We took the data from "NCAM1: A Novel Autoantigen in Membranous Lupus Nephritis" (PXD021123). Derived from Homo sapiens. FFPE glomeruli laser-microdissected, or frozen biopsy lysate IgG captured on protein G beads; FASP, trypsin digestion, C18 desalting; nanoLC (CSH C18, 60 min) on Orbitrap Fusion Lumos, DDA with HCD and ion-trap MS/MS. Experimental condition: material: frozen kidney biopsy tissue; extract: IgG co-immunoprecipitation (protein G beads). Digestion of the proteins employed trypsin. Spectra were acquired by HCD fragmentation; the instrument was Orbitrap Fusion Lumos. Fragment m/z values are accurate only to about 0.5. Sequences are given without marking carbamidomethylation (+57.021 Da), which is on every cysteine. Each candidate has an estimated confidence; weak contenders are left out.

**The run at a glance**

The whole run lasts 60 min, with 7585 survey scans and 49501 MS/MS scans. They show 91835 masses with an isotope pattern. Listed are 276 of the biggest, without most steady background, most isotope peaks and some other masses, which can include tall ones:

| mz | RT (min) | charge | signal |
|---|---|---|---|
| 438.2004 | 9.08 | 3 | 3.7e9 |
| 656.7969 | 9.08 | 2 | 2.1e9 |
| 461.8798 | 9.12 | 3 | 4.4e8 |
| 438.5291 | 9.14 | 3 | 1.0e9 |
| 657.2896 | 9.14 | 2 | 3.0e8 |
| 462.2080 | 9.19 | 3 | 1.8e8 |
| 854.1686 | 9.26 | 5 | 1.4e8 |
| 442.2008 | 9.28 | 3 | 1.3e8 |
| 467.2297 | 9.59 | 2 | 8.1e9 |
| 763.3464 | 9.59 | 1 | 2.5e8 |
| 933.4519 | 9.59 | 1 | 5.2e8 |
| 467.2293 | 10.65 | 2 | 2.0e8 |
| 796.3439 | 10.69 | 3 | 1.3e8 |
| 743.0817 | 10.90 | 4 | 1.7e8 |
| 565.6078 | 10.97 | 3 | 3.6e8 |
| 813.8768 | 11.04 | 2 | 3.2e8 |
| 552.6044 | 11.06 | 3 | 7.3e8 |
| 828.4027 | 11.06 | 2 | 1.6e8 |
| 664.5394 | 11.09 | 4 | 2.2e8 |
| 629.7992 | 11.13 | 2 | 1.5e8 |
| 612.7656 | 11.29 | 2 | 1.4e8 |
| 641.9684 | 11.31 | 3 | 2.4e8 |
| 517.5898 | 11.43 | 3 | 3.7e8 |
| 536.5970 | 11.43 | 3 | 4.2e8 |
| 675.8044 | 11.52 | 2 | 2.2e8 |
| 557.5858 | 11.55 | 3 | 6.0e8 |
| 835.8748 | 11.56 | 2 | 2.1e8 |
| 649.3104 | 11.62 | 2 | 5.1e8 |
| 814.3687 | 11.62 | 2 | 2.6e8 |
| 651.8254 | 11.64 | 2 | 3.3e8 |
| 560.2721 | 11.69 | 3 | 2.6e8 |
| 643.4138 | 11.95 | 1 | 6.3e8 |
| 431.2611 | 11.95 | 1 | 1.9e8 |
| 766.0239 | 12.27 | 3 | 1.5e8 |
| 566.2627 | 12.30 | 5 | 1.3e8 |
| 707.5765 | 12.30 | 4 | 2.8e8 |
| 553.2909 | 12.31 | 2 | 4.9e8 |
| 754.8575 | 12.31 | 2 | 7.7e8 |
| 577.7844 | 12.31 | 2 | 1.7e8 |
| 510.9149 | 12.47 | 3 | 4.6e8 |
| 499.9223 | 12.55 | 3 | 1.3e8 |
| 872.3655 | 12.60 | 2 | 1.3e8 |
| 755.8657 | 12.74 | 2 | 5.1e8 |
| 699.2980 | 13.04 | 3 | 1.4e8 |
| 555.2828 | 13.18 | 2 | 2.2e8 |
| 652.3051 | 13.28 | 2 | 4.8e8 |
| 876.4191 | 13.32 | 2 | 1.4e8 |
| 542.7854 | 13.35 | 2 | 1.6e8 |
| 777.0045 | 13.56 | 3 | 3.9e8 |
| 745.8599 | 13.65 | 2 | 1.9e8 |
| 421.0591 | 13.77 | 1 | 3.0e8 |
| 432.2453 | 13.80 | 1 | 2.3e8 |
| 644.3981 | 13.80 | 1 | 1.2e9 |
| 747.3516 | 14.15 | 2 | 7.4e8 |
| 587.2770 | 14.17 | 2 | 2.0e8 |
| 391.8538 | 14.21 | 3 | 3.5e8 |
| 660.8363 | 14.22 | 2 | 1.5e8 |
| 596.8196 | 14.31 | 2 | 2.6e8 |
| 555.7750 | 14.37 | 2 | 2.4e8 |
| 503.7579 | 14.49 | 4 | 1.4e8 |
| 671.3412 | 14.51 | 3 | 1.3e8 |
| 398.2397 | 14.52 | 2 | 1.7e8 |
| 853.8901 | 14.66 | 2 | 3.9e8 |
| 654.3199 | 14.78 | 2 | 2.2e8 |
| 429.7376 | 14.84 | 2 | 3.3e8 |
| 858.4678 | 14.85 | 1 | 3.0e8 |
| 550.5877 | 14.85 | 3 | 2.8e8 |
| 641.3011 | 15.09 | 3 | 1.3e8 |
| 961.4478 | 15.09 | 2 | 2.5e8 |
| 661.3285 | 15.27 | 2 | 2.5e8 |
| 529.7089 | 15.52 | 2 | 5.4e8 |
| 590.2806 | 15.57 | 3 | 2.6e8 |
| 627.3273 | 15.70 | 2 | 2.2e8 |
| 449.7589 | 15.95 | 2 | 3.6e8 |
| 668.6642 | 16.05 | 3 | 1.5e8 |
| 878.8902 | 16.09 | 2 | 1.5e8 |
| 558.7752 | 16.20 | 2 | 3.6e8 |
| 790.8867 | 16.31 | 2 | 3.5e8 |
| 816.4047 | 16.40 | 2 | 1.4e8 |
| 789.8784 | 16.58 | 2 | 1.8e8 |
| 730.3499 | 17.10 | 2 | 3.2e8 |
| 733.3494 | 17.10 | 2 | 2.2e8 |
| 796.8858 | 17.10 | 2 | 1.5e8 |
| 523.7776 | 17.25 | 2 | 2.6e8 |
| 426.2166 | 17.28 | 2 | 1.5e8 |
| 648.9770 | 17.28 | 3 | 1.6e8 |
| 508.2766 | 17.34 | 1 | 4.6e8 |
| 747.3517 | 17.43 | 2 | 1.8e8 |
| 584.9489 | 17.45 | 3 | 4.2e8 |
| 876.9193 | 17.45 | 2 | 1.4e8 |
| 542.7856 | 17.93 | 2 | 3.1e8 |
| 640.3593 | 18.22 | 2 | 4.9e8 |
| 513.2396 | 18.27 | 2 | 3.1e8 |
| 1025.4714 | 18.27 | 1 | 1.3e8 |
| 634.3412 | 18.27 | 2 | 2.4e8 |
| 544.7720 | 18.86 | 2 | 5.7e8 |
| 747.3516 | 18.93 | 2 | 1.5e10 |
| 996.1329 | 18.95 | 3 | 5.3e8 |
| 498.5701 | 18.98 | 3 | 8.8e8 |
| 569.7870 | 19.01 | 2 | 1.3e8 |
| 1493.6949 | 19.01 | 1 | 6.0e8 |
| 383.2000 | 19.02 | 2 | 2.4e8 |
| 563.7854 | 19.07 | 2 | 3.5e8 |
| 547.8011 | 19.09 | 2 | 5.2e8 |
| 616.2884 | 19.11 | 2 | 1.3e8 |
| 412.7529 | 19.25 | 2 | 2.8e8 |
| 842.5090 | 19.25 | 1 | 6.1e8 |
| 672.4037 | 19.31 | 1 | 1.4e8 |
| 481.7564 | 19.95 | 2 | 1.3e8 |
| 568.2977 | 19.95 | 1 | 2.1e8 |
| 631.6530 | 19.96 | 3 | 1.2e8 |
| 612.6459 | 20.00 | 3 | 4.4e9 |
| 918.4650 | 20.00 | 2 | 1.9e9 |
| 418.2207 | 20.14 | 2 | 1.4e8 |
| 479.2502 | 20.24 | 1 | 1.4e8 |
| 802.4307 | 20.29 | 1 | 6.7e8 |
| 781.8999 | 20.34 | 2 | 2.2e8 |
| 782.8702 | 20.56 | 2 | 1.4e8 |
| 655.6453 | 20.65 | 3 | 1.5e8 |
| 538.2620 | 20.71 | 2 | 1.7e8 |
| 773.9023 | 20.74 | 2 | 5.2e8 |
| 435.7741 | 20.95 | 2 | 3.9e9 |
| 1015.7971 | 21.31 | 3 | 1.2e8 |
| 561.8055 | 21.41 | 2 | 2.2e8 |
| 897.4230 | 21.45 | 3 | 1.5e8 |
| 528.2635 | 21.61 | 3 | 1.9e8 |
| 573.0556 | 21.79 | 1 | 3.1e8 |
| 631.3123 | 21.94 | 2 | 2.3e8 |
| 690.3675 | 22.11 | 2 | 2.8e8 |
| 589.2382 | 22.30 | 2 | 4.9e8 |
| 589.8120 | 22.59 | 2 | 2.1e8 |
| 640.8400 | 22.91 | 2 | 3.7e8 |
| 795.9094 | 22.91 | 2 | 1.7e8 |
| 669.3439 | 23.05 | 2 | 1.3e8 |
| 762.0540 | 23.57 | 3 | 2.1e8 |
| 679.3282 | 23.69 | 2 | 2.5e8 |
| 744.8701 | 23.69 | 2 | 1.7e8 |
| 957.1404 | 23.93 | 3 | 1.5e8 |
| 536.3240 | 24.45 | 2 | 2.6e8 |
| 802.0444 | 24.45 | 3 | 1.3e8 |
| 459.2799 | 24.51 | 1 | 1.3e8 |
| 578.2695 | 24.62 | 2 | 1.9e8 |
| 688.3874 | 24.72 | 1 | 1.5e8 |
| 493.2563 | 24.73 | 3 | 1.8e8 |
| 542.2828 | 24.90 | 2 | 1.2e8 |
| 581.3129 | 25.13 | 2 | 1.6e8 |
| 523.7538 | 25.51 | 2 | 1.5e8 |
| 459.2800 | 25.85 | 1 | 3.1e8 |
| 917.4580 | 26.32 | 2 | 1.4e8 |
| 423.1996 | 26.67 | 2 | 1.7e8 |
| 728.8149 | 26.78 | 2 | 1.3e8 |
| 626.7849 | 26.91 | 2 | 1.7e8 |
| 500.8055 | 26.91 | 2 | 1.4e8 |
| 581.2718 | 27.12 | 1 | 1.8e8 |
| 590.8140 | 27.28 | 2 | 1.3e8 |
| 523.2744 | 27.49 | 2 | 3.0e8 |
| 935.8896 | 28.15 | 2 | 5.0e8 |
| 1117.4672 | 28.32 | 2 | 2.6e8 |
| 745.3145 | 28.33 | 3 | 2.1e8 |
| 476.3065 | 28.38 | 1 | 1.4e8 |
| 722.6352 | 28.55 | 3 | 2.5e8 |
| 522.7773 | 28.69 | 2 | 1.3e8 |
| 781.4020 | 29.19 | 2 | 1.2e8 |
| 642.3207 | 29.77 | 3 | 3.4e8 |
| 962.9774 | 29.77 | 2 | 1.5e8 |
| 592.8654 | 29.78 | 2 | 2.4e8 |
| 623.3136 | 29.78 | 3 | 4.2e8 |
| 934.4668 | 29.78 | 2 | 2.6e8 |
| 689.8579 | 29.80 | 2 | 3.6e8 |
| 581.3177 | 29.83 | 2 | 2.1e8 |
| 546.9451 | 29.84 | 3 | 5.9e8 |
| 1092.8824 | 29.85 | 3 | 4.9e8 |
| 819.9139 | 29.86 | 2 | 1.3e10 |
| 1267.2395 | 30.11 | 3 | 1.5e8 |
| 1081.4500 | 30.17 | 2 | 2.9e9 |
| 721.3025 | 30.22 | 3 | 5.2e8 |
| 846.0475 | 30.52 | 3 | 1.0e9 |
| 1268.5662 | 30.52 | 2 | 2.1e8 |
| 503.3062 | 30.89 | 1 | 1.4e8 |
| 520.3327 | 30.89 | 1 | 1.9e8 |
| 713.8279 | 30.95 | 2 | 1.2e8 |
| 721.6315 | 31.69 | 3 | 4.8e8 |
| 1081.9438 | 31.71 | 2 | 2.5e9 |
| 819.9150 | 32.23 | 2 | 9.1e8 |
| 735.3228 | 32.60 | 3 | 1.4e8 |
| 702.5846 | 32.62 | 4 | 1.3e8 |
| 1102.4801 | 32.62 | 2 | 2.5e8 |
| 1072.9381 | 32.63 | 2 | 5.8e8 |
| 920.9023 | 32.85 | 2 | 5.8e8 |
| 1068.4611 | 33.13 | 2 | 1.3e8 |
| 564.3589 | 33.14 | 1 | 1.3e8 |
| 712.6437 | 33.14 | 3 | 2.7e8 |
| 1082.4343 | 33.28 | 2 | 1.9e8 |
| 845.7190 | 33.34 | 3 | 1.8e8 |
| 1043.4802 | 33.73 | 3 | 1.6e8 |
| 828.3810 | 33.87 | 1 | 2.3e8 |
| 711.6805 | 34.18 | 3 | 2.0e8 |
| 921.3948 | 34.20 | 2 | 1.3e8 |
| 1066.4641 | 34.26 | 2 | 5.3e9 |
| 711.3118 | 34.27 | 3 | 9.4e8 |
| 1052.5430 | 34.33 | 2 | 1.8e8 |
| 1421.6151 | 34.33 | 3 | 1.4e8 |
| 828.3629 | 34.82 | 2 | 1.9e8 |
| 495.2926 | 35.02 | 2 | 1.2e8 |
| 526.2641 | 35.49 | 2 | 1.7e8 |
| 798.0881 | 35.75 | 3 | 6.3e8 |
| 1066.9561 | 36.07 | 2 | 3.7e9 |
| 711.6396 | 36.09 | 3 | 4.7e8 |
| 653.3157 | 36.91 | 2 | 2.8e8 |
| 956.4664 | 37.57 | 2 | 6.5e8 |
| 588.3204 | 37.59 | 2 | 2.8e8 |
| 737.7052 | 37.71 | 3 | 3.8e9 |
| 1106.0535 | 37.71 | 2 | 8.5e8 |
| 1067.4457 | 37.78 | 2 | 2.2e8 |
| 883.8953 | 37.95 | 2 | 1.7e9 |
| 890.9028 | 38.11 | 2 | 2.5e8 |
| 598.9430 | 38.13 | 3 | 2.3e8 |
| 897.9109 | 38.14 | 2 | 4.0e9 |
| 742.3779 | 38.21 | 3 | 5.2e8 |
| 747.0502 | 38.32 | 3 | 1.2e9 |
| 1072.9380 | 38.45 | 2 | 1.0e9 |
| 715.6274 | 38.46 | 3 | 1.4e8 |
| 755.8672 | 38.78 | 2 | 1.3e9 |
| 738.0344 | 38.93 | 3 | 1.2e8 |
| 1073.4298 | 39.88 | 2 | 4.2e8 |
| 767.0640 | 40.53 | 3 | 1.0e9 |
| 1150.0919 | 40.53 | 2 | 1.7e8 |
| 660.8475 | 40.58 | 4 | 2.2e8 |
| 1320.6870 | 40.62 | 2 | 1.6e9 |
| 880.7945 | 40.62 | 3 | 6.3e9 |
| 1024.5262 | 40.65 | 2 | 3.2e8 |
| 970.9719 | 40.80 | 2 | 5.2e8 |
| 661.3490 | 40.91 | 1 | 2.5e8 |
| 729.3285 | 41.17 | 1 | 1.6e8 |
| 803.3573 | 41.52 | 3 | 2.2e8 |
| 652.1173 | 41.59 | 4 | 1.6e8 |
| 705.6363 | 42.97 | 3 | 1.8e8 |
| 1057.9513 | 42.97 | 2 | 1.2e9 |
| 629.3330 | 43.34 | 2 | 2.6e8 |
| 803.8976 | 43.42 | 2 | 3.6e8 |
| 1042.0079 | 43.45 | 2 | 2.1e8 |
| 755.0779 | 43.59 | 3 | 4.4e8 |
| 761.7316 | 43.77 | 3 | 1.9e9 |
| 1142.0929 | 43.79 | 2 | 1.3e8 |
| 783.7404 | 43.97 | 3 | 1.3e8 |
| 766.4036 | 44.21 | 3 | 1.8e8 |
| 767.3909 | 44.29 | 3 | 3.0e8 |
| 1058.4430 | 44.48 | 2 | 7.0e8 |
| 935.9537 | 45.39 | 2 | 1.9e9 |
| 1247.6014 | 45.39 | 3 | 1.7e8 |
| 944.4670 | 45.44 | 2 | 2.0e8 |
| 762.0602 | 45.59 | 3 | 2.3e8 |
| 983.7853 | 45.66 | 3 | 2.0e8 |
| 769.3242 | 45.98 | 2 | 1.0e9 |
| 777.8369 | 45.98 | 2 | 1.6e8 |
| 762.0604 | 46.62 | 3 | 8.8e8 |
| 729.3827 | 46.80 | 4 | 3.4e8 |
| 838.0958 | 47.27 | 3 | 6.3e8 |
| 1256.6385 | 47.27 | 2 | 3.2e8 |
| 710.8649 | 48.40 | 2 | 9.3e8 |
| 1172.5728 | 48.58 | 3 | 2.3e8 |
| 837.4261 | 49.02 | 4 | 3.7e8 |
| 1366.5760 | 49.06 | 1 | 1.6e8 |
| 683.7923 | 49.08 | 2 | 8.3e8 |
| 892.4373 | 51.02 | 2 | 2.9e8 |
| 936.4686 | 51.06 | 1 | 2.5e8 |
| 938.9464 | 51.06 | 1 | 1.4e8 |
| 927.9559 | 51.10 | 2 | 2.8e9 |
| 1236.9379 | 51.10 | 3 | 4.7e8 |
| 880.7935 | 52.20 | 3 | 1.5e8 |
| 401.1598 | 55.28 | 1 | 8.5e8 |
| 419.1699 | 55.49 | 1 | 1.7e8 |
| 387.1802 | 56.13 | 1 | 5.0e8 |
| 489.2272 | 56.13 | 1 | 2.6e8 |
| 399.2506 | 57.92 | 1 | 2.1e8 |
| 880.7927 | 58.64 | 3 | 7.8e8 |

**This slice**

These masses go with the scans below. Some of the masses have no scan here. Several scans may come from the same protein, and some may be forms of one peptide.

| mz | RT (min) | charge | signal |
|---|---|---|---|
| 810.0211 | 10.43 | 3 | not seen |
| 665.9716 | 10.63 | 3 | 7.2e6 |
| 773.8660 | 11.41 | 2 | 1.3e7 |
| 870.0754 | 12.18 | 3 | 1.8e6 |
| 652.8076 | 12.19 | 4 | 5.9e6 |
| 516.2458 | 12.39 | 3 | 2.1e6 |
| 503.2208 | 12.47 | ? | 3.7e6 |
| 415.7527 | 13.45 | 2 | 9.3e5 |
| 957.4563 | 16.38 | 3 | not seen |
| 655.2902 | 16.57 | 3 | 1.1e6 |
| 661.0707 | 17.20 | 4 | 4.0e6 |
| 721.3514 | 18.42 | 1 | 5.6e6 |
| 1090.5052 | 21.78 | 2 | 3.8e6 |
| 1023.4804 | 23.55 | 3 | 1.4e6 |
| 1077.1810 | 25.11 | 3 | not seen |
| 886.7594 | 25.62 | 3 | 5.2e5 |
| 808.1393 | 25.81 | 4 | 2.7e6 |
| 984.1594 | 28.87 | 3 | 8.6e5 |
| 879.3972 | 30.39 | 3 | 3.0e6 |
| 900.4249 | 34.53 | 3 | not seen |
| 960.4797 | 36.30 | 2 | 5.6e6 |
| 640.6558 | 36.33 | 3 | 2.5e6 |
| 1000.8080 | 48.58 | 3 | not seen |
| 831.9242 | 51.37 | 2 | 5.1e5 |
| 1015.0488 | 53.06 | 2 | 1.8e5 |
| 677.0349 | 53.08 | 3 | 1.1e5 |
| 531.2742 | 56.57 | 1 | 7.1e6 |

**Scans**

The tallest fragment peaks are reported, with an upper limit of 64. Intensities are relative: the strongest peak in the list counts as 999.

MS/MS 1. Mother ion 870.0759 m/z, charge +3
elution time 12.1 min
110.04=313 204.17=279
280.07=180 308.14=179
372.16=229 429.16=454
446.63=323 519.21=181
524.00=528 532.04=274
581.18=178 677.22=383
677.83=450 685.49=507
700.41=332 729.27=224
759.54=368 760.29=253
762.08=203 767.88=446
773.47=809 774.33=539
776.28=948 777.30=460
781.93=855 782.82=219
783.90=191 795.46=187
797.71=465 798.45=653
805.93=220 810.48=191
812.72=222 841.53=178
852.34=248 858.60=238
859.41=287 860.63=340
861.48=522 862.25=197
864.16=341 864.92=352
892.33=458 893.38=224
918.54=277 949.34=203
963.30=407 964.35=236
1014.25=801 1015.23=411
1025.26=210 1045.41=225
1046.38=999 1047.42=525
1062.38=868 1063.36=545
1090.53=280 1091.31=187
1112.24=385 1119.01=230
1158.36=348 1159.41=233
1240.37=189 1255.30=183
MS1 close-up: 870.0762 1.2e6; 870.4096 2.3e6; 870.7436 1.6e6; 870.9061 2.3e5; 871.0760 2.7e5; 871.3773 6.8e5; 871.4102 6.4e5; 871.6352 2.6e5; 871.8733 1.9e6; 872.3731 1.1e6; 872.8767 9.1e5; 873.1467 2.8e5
Candidates, best first:
1. GDRGENGSP[+15.9949]GAP[+15.9949]GAP[+15.9949]GHPGPP[+15.9949]GPVGPAGK, probability 60%
2. GDRGENGSP[+15.9949]GAP[+15.9949]GAPGHP[+15.9949]GPP[+15.9949]GPVGPAGK, probability 5%
From: Collagen alpha-1(III) chain (COL3A1, P02461), if the peptide is right
Peak annotations under the best match: 372.16: y4 | 429.16: y5 | 892.33: y10 | 446.63: y10(2+) | 949.34: y11 | 1046.38: y12 | 1240.37: y14 | 677.83: y15(2+) | 797.71: y18(2+) | 918.54: y21(2+) | 1112.24: y25(2+) | 812.72: y27(3+) | 1014.25: b11 | 1255.30: b14 | 781.93: b17(2+) | 858.60: b19(2+) | 1090.53: b24(2+) | 1119.01: b25(2+) | 864.16: precursor-18(3+) | 110.04: H immonium | 893.38: y10 13C | 1015.23: b11 13C

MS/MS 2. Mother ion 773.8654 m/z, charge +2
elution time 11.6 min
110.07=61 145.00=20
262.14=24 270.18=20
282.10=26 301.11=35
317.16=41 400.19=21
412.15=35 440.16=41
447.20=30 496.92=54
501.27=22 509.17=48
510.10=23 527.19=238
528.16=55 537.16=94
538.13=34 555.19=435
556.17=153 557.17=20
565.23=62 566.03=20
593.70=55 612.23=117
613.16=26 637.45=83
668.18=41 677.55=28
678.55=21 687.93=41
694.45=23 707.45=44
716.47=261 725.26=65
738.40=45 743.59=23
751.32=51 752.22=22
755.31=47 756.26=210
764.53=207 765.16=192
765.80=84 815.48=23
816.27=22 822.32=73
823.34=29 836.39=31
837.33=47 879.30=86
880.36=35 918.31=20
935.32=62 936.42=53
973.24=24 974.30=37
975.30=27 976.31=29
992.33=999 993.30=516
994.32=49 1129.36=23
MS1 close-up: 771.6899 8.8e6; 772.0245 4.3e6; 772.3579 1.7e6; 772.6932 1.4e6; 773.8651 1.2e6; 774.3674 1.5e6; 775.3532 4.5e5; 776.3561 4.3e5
Candidates, best first:
1. DGTSGHP[+15.9949]GP[+15.9949]IGPP[+15.9949]GPR, probability 40%
2. DGTSGHP[+15.9949]GPIGPP[+15.9949]GP[+15.9949]R, probability 15%
3. DGTSGHP[+15.9949]GPIGP[+15.9949]P[+15.9949]GPR, probability 5%
From: Collagen alpha-1(III) chain (COL3A1, P02461), if the peptide is right
Peak annotations under the best match: 822.32: y8 | 879.30: y9 | 440.16: y9(2+) | 992.33: y10 | 1129.36: y11 | 565.23: y11(2+) | 593.70: y12(2+) | 637.45: y13(2+) | 716.47: y15(2+) | 555.19: b6 | 668.18: b7 | 725.26: b8 | 400.19: b5-18 | 537.16: b6-18 | 145.00: a2 | 527.19: a6 | 764.53: precursor-18(2+) | 765.80: precursor-17(2+) | 110.07: H immonium | 538.13: b6-18 13C | 556.17: b6 13C | 823.34: y8 13C | 880.36: y9 13C | 993.30: y10 13C

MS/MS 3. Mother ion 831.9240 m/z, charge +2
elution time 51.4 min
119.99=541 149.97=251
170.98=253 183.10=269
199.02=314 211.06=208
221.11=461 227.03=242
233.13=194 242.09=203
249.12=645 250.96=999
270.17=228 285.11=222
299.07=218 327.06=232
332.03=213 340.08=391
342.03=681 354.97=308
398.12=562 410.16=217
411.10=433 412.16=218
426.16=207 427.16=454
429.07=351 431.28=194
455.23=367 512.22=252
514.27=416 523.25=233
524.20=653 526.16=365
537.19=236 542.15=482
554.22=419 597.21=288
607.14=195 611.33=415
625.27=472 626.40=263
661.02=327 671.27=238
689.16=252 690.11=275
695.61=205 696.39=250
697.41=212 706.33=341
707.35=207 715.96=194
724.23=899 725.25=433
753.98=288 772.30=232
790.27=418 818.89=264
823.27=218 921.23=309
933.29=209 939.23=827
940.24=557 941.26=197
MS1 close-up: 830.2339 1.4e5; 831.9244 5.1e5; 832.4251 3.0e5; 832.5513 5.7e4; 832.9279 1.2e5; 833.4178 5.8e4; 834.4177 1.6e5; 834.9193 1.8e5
Candidates, best first:
1. VVAQGVGIPEDSIFTM, probability 99%
From: Protein AMBP (AMBP, P02760)
Peak annotations: 149.97: y1 | 250.96: y2 | 939.23: y8 | 199.02: b2 | 270.17: b3 | 455.23: b5 | 554.22: b6 | 611.33: b7 | 724.23: b8 | 537.19: b6-17 | 170.98: a2 | 242.09: a3 | 398.12: y3 or b4 | 119.99: F immonium | 725.25: b8 13C | 940.24: y8 13C

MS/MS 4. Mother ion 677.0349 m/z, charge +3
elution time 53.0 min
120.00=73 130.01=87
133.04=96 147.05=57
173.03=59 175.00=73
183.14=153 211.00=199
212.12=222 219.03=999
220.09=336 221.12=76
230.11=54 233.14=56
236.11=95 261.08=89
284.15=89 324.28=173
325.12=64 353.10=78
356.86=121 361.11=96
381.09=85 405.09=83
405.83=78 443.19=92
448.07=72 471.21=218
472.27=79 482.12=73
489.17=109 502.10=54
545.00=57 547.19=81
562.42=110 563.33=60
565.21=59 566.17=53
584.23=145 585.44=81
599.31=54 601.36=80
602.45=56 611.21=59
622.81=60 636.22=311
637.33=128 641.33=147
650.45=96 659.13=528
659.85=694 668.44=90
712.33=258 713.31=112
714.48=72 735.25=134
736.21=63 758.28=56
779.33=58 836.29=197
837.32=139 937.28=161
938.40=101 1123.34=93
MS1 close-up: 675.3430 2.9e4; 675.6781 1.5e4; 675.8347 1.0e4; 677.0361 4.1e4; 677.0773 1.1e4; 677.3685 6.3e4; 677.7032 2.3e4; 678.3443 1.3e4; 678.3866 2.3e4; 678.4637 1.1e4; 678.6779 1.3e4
Candidates, best first:
1. PIIFLQPPWTTVFQGER, probability 99%
From: Fc receptor-like protein 5 (FCRL5, Q96RD9)
Peak annotations: 175.00: y1 | 361.11: y3 | 489.17: y4 | 636.22: y5 | 735.25: y6 | 836.29: y7 | 937.28: y8 | 1123.34: y9 | 562.42: y9(2+) | 611.21: y10(2+) | 659.13: y11(2+) | 211.00: b2 | 324.28: b3 | 471.21: b4 | 584.23: b5 | 712.33: b6 | 356.86: b6(2+) | 547.19: b9(2+) | 650.45: y11-18(2+) | 183.14: a2 | 443.19: a4 | 120.00: F immonium | 472.27: b4 13C | 637.33: y5 13C | 713.31: b6 13C | 736.21: y6 13C | 938.40: y8 13C

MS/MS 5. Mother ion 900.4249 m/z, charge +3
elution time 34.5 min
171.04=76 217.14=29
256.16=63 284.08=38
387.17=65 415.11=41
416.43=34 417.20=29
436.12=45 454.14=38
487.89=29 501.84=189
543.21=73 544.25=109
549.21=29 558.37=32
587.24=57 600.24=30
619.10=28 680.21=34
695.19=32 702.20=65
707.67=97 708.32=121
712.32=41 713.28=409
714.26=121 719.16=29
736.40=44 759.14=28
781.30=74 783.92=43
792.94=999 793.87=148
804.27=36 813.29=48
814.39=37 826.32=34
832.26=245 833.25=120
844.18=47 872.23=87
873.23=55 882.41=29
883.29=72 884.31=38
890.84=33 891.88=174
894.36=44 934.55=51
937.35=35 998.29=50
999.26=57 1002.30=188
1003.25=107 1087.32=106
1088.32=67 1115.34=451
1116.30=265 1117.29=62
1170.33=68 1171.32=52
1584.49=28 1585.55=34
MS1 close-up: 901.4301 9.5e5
Candidates, best first: not identified

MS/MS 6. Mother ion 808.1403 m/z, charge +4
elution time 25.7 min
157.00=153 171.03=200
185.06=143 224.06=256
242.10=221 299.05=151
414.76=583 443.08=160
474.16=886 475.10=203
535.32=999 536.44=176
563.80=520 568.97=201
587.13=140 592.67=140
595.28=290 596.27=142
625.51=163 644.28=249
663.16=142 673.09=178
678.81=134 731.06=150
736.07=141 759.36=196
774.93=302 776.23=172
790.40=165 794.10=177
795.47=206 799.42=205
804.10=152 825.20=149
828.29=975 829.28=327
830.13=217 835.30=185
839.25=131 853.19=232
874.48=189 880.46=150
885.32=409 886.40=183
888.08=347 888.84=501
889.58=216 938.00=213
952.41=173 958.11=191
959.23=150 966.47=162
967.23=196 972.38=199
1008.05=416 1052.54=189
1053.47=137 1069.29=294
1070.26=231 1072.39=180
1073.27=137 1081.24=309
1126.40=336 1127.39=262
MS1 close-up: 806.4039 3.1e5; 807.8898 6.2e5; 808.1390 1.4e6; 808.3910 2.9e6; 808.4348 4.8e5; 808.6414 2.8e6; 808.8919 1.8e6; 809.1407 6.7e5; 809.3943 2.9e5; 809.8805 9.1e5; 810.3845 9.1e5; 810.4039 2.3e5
Candidates, best first:
1. GPSGP[+15.9949]P[+15.9949]GPDGNKGEP[+15.9949]GVVGAVGTAGPSGPSGLP[+15.9949]GER, probability 15%
2. GPSGPP[+15.9949]GP[+15.9949]DGNKGEP[+15.9949]GVVGAVGTAGPSGPSGLP[+15.9949]GER, probability 15%
From: Collagen alpha-2(I) chain (COL1A2, P08123), if the peptide is right
Peak annotations under the best match: 474.16: y4 | 587.13: y5 | 644.28: y6 | 828.29: y8 | 414.76: y8(2+) | 885.32: y9 | 443.08: y9(2+) | 972.38: y10 | 535.32: y11(2+) | 1126.40: y12 | 563.80: y12(2+) | 242.10: b3 | 299.05: b4 | 774.93: b17(2+) | 888.84: b20(2+) | 938.00: b21(2+) | 966.47: b22(2+) | 1052.54: b24(2+) | 1081.24: b25(2+) | 157.00: y1-18 | 224.06: b3-18 | 776.23: b9-18 | 1008.05: b23-18(2+) | 1069.29: y11 or y24(2+) | 475.10: y4 13C | 829.28: y8 13C | 886.40: y9 13C | 1127.39: y12 13C

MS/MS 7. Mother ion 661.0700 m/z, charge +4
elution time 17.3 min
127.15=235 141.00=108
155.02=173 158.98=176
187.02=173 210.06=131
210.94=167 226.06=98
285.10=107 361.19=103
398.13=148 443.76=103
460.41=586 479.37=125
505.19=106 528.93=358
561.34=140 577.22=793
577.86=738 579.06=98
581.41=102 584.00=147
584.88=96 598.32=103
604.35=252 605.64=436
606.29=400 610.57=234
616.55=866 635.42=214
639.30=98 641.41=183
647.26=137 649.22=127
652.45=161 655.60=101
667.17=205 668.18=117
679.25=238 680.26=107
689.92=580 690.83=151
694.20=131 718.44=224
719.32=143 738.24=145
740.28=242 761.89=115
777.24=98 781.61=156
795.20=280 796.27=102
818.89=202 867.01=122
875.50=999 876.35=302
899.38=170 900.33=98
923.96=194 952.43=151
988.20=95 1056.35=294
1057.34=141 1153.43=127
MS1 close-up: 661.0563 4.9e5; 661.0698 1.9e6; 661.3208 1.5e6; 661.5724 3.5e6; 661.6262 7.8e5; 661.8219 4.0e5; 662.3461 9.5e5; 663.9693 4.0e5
Candidates, best first: no reliable match

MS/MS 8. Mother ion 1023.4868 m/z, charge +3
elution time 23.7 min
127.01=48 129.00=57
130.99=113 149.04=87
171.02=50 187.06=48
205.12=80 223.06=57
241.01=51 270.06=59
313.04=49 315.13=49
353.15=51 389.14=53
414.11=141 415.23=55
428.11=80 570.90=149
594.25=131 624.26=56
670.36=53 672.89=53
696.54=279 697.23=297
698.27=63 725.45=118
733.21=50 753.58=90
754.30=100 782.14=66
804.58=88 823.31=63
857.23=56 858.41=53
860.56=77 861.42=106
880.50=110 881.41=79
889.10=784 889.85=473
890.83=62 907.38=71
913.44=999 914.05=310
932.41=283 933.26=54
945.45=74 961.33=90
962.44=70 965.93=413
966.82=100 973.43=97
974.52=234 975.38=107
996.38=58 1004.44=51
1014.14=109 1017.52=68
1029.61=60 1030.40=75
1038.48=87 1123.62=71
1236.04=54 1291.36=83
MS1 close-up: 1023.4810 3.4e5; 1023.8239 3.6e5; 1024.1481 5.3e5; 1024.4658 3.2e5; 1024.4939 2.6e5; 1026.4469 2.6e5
Candidates, best first:
1. GDTGPP[+15.9949]GPQGLQGLP[+15.9949]GTGGPP[+15.9949]GENGKPGEP[+15.9949]GPK, probability 30%
From: Collagen alpha-1(III) chain (COL3A1, P02461), if the peptide is right
Peak annotations: 414.11: y4 | 697.23: y7 | 996.38: y10 | 725.45: y15(2+) | 754.30: y16(2+) | 804.58: y17(2+) | 889.10: y19(2+) | 974.52: y21(2+) | 1038.48: y22(2+) | 1123.62: y24(2+) | 1236.04: y26(2+) | 913.44: y29(3+) | 932.41: y30(3+) | 428.11: b5 | 823.31: b9 | 1291.36: b14 | 129.00: y1-18 | 313.04: b4-18 | 880.50: y19-18(2+) or b10 | 1017.52: precursor-18(3+) | 415.23: y4 13C | 698.27: y7 13C

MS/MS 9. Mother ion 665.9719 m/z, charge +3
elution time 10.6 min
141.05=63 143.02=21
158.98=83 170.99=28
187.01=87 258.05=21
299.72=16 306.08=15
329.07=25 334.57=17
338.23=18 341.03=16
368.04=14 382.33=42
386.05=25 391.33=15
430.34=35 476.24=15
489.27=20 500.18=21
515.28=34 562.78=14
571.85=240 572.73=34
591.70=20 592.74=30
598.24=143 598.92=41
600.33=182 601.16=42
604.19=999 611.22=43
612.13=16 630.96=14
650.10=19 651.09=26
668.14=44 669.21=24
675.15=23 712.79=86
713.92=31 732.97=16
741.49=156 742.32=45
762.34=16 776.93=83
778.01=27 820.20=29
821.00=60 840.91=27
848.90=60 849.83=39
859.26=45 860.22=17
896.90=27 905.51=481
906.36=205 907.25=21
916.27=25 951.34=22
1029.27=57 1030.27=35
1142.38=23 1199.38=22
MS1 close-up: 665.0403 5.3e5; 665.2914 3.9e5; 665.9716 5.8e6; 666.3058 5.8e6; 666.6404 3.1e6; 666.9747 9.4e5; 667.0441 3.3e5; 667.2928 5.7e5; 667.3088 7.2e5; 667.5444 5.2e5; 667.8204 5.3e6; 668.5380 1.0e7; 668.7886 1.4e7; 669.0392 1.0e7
Candidates, best first:
1. GEP[+15.9949]GSAGPQGP[+15.9949]P[+15.9949]GPSGEEGKR, probability 85%
From: Collagen alpha-2(I) chain (COL1A2, P08123)
Peak annotations: 489.27: y4 | 675.15: y6 | 859.26: y8 | 916.27: y9 | 1029.27: y10 | 1142.38: y11 | 571.85: y11(2+) | 1199.38: y12 | 600.33: y12(2+) | 712.79: y14(2+) | 741.49: y15(2+) | 776.93: y16(2+) | 820.20: y17(2+) | 848.90: y18(2+) | 905.51: y19(2+) | 604.19: y19(3+) | 187.01: b2 | 651.09: b8-18 | 158.98: a2 | 598.24: y19-17(3+) or y19-18(3+) | 860.22: y8 13C | 1030.27: y10 13C

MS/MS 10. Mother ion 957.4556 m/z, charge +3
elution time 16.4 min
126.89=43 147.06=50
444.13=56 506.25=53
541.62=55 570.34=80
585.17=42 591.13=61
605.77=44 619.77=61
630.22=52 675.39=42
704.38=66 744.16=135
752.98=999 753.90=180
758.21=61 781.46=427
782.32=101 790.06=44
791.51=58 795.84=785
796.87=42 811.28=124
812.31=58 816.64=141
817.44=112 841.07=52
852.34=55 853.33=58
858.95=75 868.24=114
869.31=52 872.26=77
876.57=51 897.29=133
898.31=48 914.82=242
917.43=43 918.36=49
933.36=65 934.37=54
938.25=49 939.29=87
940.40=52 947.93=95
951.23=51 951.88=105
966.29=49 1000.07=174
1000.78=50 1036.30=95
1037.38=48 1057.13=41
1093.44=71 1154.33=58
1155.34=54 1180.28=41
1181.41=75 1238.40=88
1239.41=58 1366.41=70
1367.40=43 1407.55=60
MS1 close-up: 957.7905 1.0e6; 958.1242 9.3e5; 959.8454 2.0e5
Candidates, best first:
1. GAP[+15.9949]GEKGEGGP[+15.9949]P[+15.9949]GVAGPP[+15.9949]GGSGPAGP[+15.9949]P[+15.9949]GPQGVK, probability 25%
2. GAP[+15.9949]GEKGEGGP[+15.9949]P[+15.9949]GVAGPP[+15.9949]GGSGP[+15.9949]AGPP[+15.9949]GPQGVK, probability 5%
3. GAP[+15.9949]GEKGEGGP[+15.9949]P[+15.9949]GVAGPP[+15.9949]GGSGPAGPP[+15.9949]GP[+15.9949]QGVK, probability 5%
From: Collagen alpha-1(III) chain (COL3A1, P02461), if the peptide is right
Peak annotations under the best match: 147.06: y1 | 585.17: y6 | 811.28: y8 | 868.24: y9 | 939.29: y10 | 1093.44: y12 | 1180.28: y13 | 1407.55: y16 | 704.38: y16(2+) | 752.98: y17(2+) | 781.46: y18(2+) | 816.64: y19(2+) | 914.82: y31(3+) | 541.62: b12(2+) | 570.34: b13(2+) | 1238.40: b14 | 1366.41: b16 | 966.29: b23(2+) | 744.16: y17-17(2+) or y17-18(2+) | 1036.30: y11 or y24(2+) | 812.31: y8 13C | 869.31: y9 13C | 940.40: y10 13C | 1239.41: b14 13C | 1367.40: b16 13C

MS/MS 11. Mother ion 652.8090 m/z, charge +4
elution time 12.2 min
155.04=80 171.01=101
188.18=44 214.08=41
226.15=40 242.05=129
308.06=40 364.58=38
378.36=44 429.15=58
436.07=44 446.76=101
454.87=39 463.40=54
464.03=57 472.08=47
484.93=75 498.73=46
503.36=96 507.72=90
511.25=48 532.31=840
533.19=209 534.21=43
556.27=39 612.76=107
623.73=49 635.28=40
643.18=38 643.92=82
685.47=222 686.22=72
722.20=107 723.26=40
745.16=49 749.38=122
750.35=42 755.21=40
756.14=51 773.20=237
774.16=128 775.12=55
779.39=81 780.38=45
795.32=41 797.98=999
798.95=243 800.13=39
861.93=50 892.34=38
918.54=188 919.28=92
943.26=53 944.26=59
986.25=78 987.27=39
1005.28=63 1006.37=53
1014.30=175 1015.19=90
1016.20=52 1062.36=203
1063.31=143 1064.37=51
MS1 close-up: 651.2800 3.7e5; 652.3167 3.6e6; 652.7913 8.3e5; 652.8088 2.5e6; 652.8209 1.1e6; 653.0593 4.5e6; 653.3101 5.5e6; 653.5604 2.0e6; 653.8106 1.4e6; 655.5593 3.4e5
Candidates, best first:
1. GDRGENGSP[+15.9949]GAPGAP[+15.9949]GHP[+15.9949]GPP[+15.9949]GPVGPAGK, probability 35%
From: Collagen alpha-1(III) chain (COL3A1, P02461), if the peptide is right
Peak annotations: 429.15: y5 | 795.32: y9 | 892.34: y10 | 446.76: y10(2+) | 1062.36: y12 | 685.47: y15(2+) | 749.38: y17(2+) | 797.98: y18(2+) | 532.31: y18(3+) | 861.93: y20(2+) | 918.54: y21(2+) | 612.76: y21(3+) | 686.22: b7 | 773.20: b8 | 943.26: b10 | 1014.30: b11 | 507.72: b11(2+) | 155.04: b2-18 | 774.16: b8 13C | 1015.19: b11 13C | 1063.31: y12 13C

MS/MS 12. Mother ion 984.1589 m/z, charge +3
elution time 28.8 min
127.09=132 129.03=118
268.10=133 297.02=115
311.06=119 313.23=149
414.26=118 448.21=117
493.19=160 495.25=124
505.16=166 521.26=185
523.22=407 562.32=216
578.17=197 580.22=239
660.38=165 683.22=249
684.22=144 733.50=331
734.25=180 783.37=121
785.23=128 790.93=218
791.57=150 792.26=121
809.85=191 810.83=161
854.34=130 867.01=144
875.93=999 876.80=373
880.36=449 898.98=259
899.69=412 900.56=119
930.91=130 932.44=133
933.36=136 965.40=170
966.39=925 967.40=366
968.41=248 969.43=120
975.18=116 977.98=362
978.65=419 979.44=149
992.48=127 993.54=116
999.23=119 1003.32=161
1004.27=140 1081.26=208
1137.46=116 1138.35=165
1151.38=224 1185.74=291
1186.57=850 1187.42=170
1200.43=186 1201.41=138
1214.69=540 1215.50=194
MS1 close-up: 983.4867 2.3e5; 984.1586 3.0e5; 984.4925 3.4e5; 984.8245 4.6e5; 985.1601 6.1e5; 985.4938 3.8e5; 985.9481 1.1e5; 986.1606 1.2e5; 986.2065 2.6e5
Candidates, best first:
1. GPTGPIGPP[+15.9949]GPAGQP[+15.9949]GDKGEGGAP[+15.9949]GLP[+15.9949]GIAGPR, probability 35%
From: Collagen alpha-1(III) chain (COL3A1, P02461), if the peptide is right
Peak annotations: 683.22: y7 | 966.39: y10 | 1151.38: y13 | 733.50: y16(2+) | 875.93: y19(2+) | 1137.46: y25(2+) | 1186.57: y26(2+) | 1214.69: y27(2+) | 880.36: y29(3+) | 523.22: b6 | 580.22: b7 | 1200.43: b14 | 311.06: y3-18 | 505.16: b6-18 | 734.25: b17-18(2+) | 495.25: y5-18 or a6 | 790.93: y17(2+) or y26(3+) | 977.98: precursor-18(3+) | 684.22: y7 13C | 967.40: y10 13C | 1201.41: b14 13C

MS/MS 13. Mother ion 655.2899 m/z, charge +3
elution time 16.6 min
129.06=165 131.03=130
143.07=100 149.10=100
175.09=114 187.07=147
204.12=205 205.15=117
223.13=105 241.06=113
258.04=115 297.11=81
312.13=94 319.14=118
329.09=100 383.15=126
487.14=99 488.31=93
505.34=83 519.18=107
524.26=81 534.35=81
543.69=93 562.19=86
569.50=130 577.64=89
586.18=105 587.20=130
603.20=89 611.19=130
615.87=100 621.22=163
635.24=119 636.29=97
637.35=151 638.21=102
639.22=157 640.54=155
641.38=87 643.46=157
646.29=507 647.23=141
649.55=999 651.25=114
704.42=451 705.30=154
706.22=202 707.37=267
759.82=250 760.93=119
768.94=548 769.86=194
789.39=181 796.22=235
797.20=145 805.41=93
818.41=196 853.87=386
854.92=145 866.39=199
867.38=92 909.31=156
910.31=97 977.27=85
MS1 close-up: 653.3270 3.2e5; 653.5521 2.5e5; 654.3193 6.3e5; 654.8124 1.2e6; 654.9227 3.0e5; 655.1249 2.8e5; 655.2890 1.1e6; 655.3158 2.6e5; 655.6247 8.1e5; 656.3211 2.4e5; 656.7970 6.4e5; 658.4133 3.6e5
Candidates, best first:
1. QEAVEGGCSHLGQSYADR, probability 99%
From: Collagen alpha-1(III) chain (COL3A1, P02461)
Peak annotations: 175.09: y1 | 524.26: y4 | 611.19: y5 | 796.22: y7 | 909.31: y8 | 704.42: y13(2+) | 768.94: y14(2+) | 818.41: y15(2+) | 853.87: y16(2+) | 258.04: b2 | 329.09: b3 | 241.06: b2-17 | 312.13: b3-17 | 649.55: precursor-18(3+) | 797.20: y7 13C | 910.31: y8 13C

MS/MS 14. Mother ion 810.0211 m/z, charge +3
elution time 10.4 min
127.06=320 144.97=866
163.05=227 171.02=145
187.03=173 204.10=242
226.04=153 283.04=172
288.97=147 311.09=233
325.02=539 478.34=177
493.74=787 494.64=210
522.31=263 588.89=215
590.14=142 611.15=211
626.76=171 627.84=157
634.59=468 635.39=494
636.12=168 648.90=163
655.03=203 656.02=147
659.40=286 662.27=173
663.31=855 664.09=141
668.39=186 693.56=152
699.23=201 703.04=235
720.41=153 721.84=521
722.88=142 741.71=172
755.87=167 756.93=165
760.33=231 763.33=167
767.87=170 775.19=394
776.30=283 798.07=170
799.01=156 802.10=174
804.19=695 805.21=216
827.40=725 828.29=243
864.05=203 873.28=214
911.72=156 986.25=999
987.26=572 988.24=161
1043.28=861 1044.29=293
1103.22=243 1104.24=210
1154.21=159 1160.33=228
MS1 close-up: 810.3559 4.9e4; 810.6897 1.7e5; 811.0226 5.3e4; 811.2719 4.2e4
Candidates, best first: unassigned

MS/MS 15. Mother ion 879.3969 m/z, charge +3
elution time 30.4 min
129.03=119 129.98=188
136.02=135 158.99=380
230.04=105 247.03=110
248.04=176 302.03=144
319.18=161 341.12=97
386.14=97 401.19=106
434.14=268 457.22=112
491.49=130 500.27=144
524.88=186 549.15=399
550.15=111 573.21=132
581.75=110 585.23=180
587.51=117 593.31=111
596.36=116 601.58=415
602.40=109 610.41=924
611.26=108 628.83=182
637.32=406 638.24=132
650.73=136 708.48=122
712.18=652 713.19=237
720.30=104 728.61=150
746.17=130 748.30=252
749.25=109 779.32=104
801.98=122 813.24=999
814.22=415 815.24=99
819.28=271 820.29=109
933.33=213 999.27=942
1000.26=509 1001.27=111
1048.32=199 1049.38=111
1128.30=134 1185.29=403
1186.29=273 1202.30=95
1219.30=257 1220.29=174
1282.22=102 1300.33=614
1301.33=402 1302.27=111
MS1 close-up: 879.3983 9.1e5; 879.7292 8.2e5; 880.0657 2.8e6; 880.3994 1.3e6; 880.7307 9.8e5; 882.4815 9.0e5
Candidates, best first:
1. EKASEQESEGSKAAHGGHSGGGSEGHK selected as M+1, probability 40%
From: AT-rich interactive domain-containing protein 5B (ARID5B, Q14865), if the peptide is right
Peak annotations: 341.12: y3 | 581.75: b11(2+) | 129.03: y1-18 | 596.36: y6-18 | 230.04: a2

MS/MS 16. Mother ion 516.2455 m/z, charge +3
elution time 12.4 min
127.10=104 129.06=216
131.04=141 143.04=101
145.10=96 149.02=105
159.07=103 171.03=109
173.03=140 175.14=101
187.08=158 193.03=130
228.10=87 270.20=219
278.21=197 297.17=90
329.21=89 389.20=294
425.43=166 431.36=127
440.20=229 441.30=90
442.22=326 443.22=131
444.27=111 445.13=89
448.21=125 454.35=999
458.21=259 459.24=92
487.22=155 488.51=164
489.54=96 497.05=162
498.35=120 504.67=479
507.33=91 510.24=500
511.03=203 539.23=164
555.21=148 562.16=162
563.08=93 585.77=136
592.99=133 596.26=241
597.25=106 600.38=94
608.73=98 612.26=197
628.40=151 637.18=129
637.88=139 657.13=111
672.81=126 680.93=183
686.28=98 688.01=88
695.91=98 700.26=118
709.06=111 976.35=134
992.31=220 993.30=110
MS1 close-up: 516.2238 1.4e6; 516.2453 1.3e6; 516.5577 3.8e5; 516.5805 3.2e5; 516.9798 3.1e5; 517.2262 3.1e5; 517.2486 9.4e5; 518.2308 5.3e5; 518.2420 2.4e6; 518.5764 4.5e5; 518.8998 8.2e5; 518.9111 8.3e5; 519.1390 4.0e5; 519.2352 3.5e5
Candidates, best first: unassigned

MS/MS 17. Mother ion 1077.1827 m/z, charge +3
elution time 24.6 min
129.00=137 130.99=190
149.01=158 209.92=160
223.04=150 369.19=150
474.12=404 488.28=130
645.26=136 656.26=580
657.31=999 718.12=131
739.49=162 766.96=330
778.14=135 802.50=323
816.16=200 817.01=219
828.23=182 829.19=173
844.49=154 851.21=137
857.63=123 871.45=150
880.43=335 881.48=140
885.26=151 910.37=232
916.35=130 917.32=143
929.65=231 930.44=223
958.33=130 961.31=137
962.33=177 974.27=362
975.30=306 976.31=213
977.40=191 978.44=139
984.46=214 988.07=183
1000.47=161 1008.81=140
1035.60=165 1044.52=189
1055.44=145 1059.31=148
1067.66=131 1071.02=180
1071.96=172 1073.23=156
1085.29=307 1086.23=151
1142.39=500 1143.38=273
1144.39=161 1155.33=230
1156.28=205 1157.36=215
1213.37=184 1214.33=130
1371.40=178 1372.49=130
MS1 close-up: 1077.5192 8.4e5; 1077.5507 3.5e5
Candidates, best first:
1. GPSGPP[+15.9949]GPDGNKGEP[+15.9949]GVVGAVGTAGP[+15.9949]SGPSGLP[+15.9949]GER, probability 20%
2. GPSGPP[+15.9949]GPDGNKGEP[+15.9949]GVVGAVGTAGPSGP[+15.9949]SGLP[+15.9949]GER, probability 10%
From: Collagen alpha-2(I) chain (COL1A2, P08123), if the peptide is right
Peak annotations under the best match: 474.12: y4 | 828.23: y8 | 885.26: y9 | 1085.29: y11 | 1142.39: y12 | 1213.37: y13 | 1371.40: y15 | 778.14: b9 | 766.96: b17(2+) | 816.16: b18(2+) | 880.43: b20(2+) | 958.33: b22(2+) | 1008.81: b23(2+) | 1044.52: b24(2+) | 1073.23: b25(2+) | 1059.31: b12-18 | 871.45: b20-18(2+) | 1035.60: b24-18(2+) | 1086.23: y11 13C | 1143.38: y12 13C | 1214.33: y13 13C | 1372.49: y15 13C

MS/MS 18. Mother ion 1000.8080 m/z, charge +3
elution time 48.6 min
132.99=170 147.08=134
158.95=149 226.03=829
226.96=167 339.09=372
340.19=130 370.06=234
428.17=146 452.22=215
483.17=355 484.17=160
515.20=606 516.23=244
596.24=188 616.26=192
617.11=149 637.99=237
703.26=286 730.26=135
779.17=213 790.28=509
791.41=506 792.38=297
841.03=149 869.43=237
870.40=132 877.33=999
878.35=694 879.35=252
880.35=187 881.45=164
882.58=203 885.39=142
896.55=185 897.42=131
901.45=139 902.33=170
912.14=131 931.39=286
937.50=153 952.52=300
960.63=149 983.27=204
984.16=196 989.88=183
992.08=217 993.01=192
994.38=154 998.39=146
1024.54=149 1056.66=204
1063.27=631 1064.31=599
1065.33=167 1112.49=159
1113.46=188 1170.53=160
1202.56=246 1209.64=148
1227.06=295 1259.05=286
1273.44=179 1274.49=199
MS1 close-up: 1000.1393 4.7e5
Candidates, best first:
1. GSPQILYQFYHEDM[+15.9949]PLWSSSTPSVGR selected as M+2, probability 85%
2. GSPQILYQFYHEDMP[+15.9949]LWSSSTPSVGR selected as M+2, probability 10%
From: Fc receptor-like protein 5 (FCRL5, Q96RD9)
Peak annotations under the best match: 515.20: y5 | 616.26: y6 | 703.26: y7 | 790.28: y8 | 877.33: y9 | 1063.27: y10 | 1273.44: y12 | 901.45: y16(2+) | 1056.66: y18(2+) | 1259.05: y21(2+) | 370.06: b4 | 483.17: b5 | 596.24: b6 | 912.14: b15(2+) | 869.43: b8-18 | 994.38: precursor-18(3+) | 158.95: W immonium | 516.23: y5 13C | 870.40: b8-18 13C | 878.35: y9 13C

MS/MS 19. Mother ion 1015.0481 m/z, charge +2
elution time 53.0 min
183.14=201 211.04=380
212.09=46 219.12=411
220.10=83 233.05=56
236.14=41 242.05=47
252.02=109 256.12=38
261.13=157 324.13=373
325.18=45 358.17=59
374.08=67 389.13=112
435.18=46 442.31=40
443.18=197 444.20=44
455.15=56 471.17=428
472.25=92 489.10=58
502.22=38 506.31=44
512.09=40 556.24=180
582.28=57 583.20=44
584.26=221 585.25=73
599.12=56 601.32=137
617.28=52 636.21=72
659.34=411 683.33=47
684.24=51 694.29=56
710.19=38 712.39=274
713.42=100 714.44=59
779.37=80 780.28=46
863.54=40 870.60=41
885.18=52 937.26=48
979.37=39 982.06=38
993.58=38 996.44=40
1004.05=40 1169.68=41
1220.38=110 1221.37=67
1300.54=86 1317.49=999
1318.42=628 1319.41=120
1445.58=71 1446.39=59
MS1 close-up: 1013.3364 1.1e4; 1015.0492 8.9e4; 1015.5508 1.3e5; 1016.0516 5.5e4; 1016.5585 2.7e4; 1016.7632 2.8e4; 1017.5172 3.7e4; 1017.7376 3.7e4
The same neutral mass as scan 4, in a different charge state and at about the same time. Shared peaks include scan 4's b3, b4, b5, b6, y4, y5, y8 and y11(2+).
Candidates, best first:
1. PIIFLQPPWTTVFQGER, probability 99%
From: Fc receptor-like protein 5 (FCRL5, Q96RD9)
Peak annotations: 489.10: y4 | 636.21: y5 | 937.26: y8 | 1220.38: y10 | 1317.49: y11 | 659.34: y11(2+) | 1445.58: y12 | 211.04: b2 | 324.13: b3 | 471.17: b4 | 584.26: b5 | 712.39: b6 | 1300.54: y11-17 | 694.29: b6-18 | 183.14: a2 | 443.18: a4 | 556.24: a5 | 472.25: b4 13C | 585.25: b5 13C | 713.42: b6 13C | 1221.37: y10 13C | 1318.42: y11 13C | 1446.39: y12 13C

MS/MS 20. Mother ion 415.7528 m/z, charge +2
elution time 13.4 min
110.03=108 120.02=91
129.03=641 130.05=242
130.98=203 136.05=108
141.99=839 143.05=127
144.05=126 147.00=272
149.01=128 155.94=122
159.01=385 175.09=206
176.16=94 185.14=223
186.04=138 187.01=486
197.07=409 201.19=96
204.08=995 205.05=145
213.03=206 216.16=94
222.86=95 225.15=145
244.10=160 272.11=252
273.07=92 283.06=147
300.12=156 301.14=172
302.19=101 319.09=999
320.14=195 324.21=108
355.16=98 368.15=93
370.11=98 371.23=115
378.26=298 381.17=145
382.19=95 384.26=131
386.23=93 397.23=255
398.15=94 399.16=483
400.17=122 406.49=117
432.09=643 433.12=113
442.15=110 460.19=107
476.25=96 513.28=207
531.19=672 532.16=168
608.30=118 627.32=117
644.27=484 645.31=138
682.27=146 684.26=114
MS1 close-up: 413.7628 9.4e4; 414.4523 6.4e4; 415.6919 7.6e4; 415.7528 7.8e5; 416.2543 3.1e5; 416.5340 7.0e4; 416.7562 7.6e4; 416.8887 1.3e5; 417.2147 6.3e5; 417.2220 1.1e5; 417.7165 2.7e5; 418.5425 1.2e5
Candidates, best first:
1. EGLAIVTK, probability 35%
2. GELAIVTK, probability 15%
From: RNA-binding protein RO60 (RO60, P10155), if the peptide is right
Peak annotations under the best match: 147.00: y1 | 460.19: y4 | 531.19: y5 | 644.27: y6 | 187.01: b2 | 300.12: b3 | 371.23: b4 | 684.26: b7 | 129.03: y1-18 | 159.01: a2 | 272.11: a3 | 532.16: y5 13C | 645.31: y6 13C

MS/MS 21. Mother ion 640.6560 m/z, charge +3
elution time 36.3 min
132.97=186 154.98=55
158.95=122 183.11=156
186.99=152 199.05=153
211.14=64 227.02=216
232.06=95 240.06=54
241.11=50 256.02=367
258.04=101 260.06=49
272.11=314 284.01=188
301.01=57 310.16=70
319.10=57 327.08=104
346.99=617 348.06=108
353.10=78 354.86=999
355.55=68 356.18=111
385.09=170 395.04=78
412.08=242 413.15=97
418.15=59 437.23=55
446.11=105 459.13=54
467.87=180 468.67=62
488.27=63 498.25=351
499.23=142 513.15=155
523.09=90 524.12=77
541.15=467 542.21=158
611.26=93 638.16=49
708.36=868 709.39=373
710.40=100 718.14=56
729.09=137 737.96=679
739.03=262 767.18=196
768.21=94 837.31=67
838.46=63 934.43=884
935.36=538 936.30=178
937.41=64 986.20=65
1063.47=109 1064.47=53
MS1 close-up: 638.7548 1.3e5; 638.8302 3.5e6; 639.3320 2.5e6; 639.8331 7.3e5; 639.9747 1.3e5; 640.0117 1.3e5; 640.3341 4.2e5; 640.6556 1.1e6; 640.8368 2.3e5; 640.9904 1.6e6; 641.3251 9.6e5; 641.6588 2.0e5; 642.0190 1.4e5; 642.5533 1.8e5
Candidates, best first:
1. GECVPGEQEPEPILIPR, probability 99%
From: Protein AMBP (AMBP, P02760)
Peak annotations: 272.11: y2 | 385.09: y3 | 498.25: y4 | 611.26: y5 | 708.36: y6 | 354.86: y6(2+) | 837.31: y7 | 934.43: y8 | 467.87: y8(2+) | 1063.47: y9 | 737.96: y13(2+) | 186.99: b2 | 346.99: b3 | 446.11: b4 | 986.20: b9 | 158.95: a2 | 319.10: a3 | 418.15: a4 | 729.09: b7 or y13-18(2+) | 499.23: y4 13C | 709.39: y6 13C | 935.36: y8 13C | 1064.47: y9 13C

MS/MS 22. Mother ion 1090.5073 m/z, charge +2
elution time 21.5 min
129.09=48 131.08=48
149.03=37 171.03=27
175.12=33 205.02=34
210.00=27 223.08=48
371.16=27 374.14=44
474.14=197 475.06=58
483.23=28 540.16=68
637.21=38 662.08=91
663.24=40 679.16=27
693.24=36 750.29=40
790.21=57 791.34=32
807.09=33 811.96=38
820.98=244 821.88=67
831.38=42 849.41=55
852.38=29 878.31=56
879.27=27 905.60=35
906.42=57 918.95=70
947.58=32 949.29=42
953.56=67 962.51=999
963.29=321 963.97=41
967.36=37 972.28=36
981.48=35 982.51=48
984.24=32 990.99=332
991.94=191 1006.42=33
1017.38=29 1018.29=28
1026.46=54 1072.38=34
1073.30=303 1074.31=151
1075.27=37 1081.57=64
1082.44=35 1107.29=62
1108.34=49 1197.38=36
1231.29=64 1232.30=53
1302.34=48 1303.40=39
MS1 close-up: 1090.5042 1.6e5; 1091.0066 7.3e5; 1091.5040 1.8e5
Candidates, best first:
1. GAAGP[+15.9949]P[+15.9949]GPP[+15.9949]GAAGTP[+15.9949]GLQGMP[+15.9949]GER, probability 75%
From: Collagen alpha-1(III) chain (COL3A1, P02461), if the peptide is right
Peak annotations: 175.12: y1 | 474.14: y4 | 662.08: y6 | 790.21: y7 | 1073.30: y10 | 1231.29: y12 | 1302.34: y13 | 820.98: y17(2+) | 962.51: y20(2+) | 990.99: y21(2+) | 1026.46: y22(2+) | 483.23: b6 | 540.16: b7 | 637.21: b8 | 750.29: b9 | 807.09: b10 | 878.31: b11 | 949.29: b12 | 1006.42: b13 | 1107.29: b14 | 475.06: y4 13C | 663.24: y6 13C | 791.34: y7 13C | 879.27: b11 13C | 1074.31: y10 13C | 1108.34: b14 13C | 1232.30: y12 13C | 1303.40: y13 13C

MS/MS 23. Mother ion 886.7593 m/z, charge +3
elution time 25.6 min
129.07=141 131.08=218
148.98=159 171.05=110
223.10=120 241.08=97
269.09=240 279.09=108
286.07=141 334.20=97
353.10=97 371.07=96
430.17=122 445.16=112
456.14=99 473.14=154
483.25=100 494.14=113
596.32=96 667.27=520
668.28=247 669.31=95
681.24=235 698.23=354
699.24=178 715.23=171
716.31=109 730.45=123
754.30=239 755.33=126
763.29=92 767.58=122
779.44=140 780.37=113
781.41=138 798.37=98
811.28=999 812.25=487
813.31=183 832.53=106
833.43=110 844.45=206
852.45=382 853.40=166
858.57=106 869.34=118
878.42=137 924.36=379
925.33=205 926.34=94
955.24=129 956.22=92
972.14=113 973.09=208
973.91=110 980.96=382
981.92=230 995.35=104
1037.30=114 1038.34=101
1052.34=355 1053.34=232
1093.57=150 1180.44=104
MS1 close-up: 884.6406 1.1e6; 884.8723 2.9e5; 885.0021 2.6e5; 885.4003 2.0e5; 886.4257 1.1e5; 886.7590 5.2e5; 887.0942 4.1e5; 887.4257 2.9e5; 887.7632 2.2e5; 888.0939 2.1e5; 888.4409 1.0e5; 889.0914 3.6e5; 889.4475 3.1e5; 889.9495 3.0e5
Candidates, best first:
1. GFPGNPGAP[+15.9949]GSP[+15.9949]GPAGQQGAIGSP[+15.9949]GPAGPR, probability 35%
From: Collagen alpha-1(III) chain (COL3A1, P02461), if the peptide is right
Peak annotations: 667.27: y7 | 334.20: y7(2+) | 754.30: y8 | 995.35: y11 | 1052.34: y12 | 1180.44: y13 | 767.58: y17(2+) | 852.45: y19(2+) | 980.96: y22(2+) | 1093.57: y25(2+) | 473.14: b5 | 698.23: b8 | 832.53: b19(2+) | 456.14: b5-17 | 681.24: b8-17 | 445.16: a5 | 811.28: y9 or b9 | 668.28: y7 13C | 699.24: b8 13C | 755.33: y8 13C | 1053.34: y12 13C

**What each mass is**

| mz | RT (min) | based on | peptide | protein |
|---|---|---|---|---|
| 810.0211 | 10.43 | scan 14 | unknown | - |
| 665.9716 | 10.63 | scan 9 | GEP[+15.9949]GSAGPQGP[+15.9949]P[+15.9949]GPSGEEGKR | COL1A2 |
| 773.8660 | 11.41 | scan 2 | DGTSGHP[+15.9949]GP[+15.9949]IGPP[+15.9949]GPR (only a guess) | COL3A1, if the peptide is right |
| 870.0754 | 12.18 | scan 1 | GDRGENGSP[+15.9949]GAP[+15.9949]GAP[+15.9949]GHPGPP[+15.9949]GPVGPAGK (uncertain) | COL3A1, if the peptide is right |
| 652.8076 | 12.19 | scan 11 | GDRGENGSP[+15.9949]GAPGAP[+15.9949]GHP[+15.9949]GPP[+15.9949]GPVGPAGK (only a guess) | COL3A1, if the peptide is right |
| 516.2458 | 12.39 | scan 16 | unknown | - |
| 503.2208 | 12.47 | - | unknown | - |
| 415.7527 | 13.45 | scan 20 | EGLAIVTK (only a guess) | RO60, if the peptide is right |
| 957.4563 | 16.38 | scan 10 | GAP[+15.9949]GEKGEGGP[+15.9949]P[+15.9949]GVAGPP[+15.9949]GGSGPAGP[+15.9949]P[+15.9949]GPQGVK (only a guess) | COL3A1, if the peptide is right |
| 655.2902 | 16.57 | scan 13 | QEAVEGGCSHLGQSYADR | COL3A1 |
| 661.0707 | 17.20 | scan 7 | unknown | - |
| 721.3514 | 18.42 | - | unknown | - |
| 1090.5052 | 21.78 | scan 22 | GAAGP[+15.9949]P[+15.9949]GPP[+15.9949]GAAGTP[+15.9949]GLQGMP[+15.9949]GER (uncertain) | COL3A1, if the peptide is right |
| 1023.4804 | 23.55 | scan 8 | GDTGPP[+15.9949]GPQGLQGLP[+15.9949]GTGGPP[+15.9949]GENGKPGEP[+15.9949]GPK (only a guess) | COL3A1, if the peptide is right |
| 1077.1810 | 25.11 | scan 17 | GPSGPP[+15.9949]GPDGNKGEP[+15.9949]GVVGAVGTAGP[+15.9949]SGPSGLP[+15.9949]GER (only a guess) | COL1A2, if the peptide is right |
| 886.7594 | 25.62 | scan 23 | GFPGNPGAP[+15.9949]GSP[+15.9949]GPAGQQGAIGSP[+15.9949]GPAGPR (only a guess) | COL3A1, if the peptide is right |
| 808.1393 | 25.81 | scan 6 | GPSGP[+15.9949]P[+15.9949]GPDGNKGEP[+15.9949]GVVGAVGTAGPSGPSGLP[+15.9949]GER (only a guess) | COL1A2, if the peptide is right |
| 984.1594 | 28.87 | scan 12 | GPTGPIGPP[+15.9949]GPAGQP[+15.9949]GDKGEGGAP[+15.9949]GLP[+15.9949]GIAGPR (only a guess) | COL3A1, if the peptide is right |
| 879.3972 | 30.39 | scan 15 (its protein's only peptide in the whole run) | EKASEQESEGSKAAHGGHSGGGSEGHK selected as M+1 (only a guess) | ARID5B, if the peptide is right (rests on one peptide) |
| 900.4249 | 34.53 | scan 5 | unknown | - |
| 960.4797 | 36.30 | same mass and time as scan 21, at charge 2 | GECVPGEQEPEPILIPR | AMBP |
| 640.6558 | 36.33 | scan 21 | GECVPGEQEPEPILIPR | AMBP |
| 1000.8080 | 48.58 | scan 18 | GSPQILYQFYHEDM[+15.9949]PLWSSSTPSVGR selected as M+2 (site uncertain) | FCRL5 |
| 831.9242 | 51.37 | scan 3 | VVAQGVGIPEDSIFTM | AMBP |
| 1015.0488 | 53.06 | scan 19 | PIIFLQPPWTTVFQGER | FCRL5 |
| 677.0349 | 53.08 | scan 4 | PIIFLQPPWTTVFQGER | FCRL5 |
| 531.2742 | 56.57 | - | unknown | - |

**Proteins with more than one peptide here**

- Scans 3 and 21: 2 peptides of Protein AMBP (AMBP, P02760). These scans cover residues 167-182 and 186-202 of its 352 residues.
- Scans 4, 18 and 19: 2 peptides of Fc receptor-like protein 5 (FCRL5, Q96RD9). These scans cover residues 23-39 and 499-524 of its 977 residues.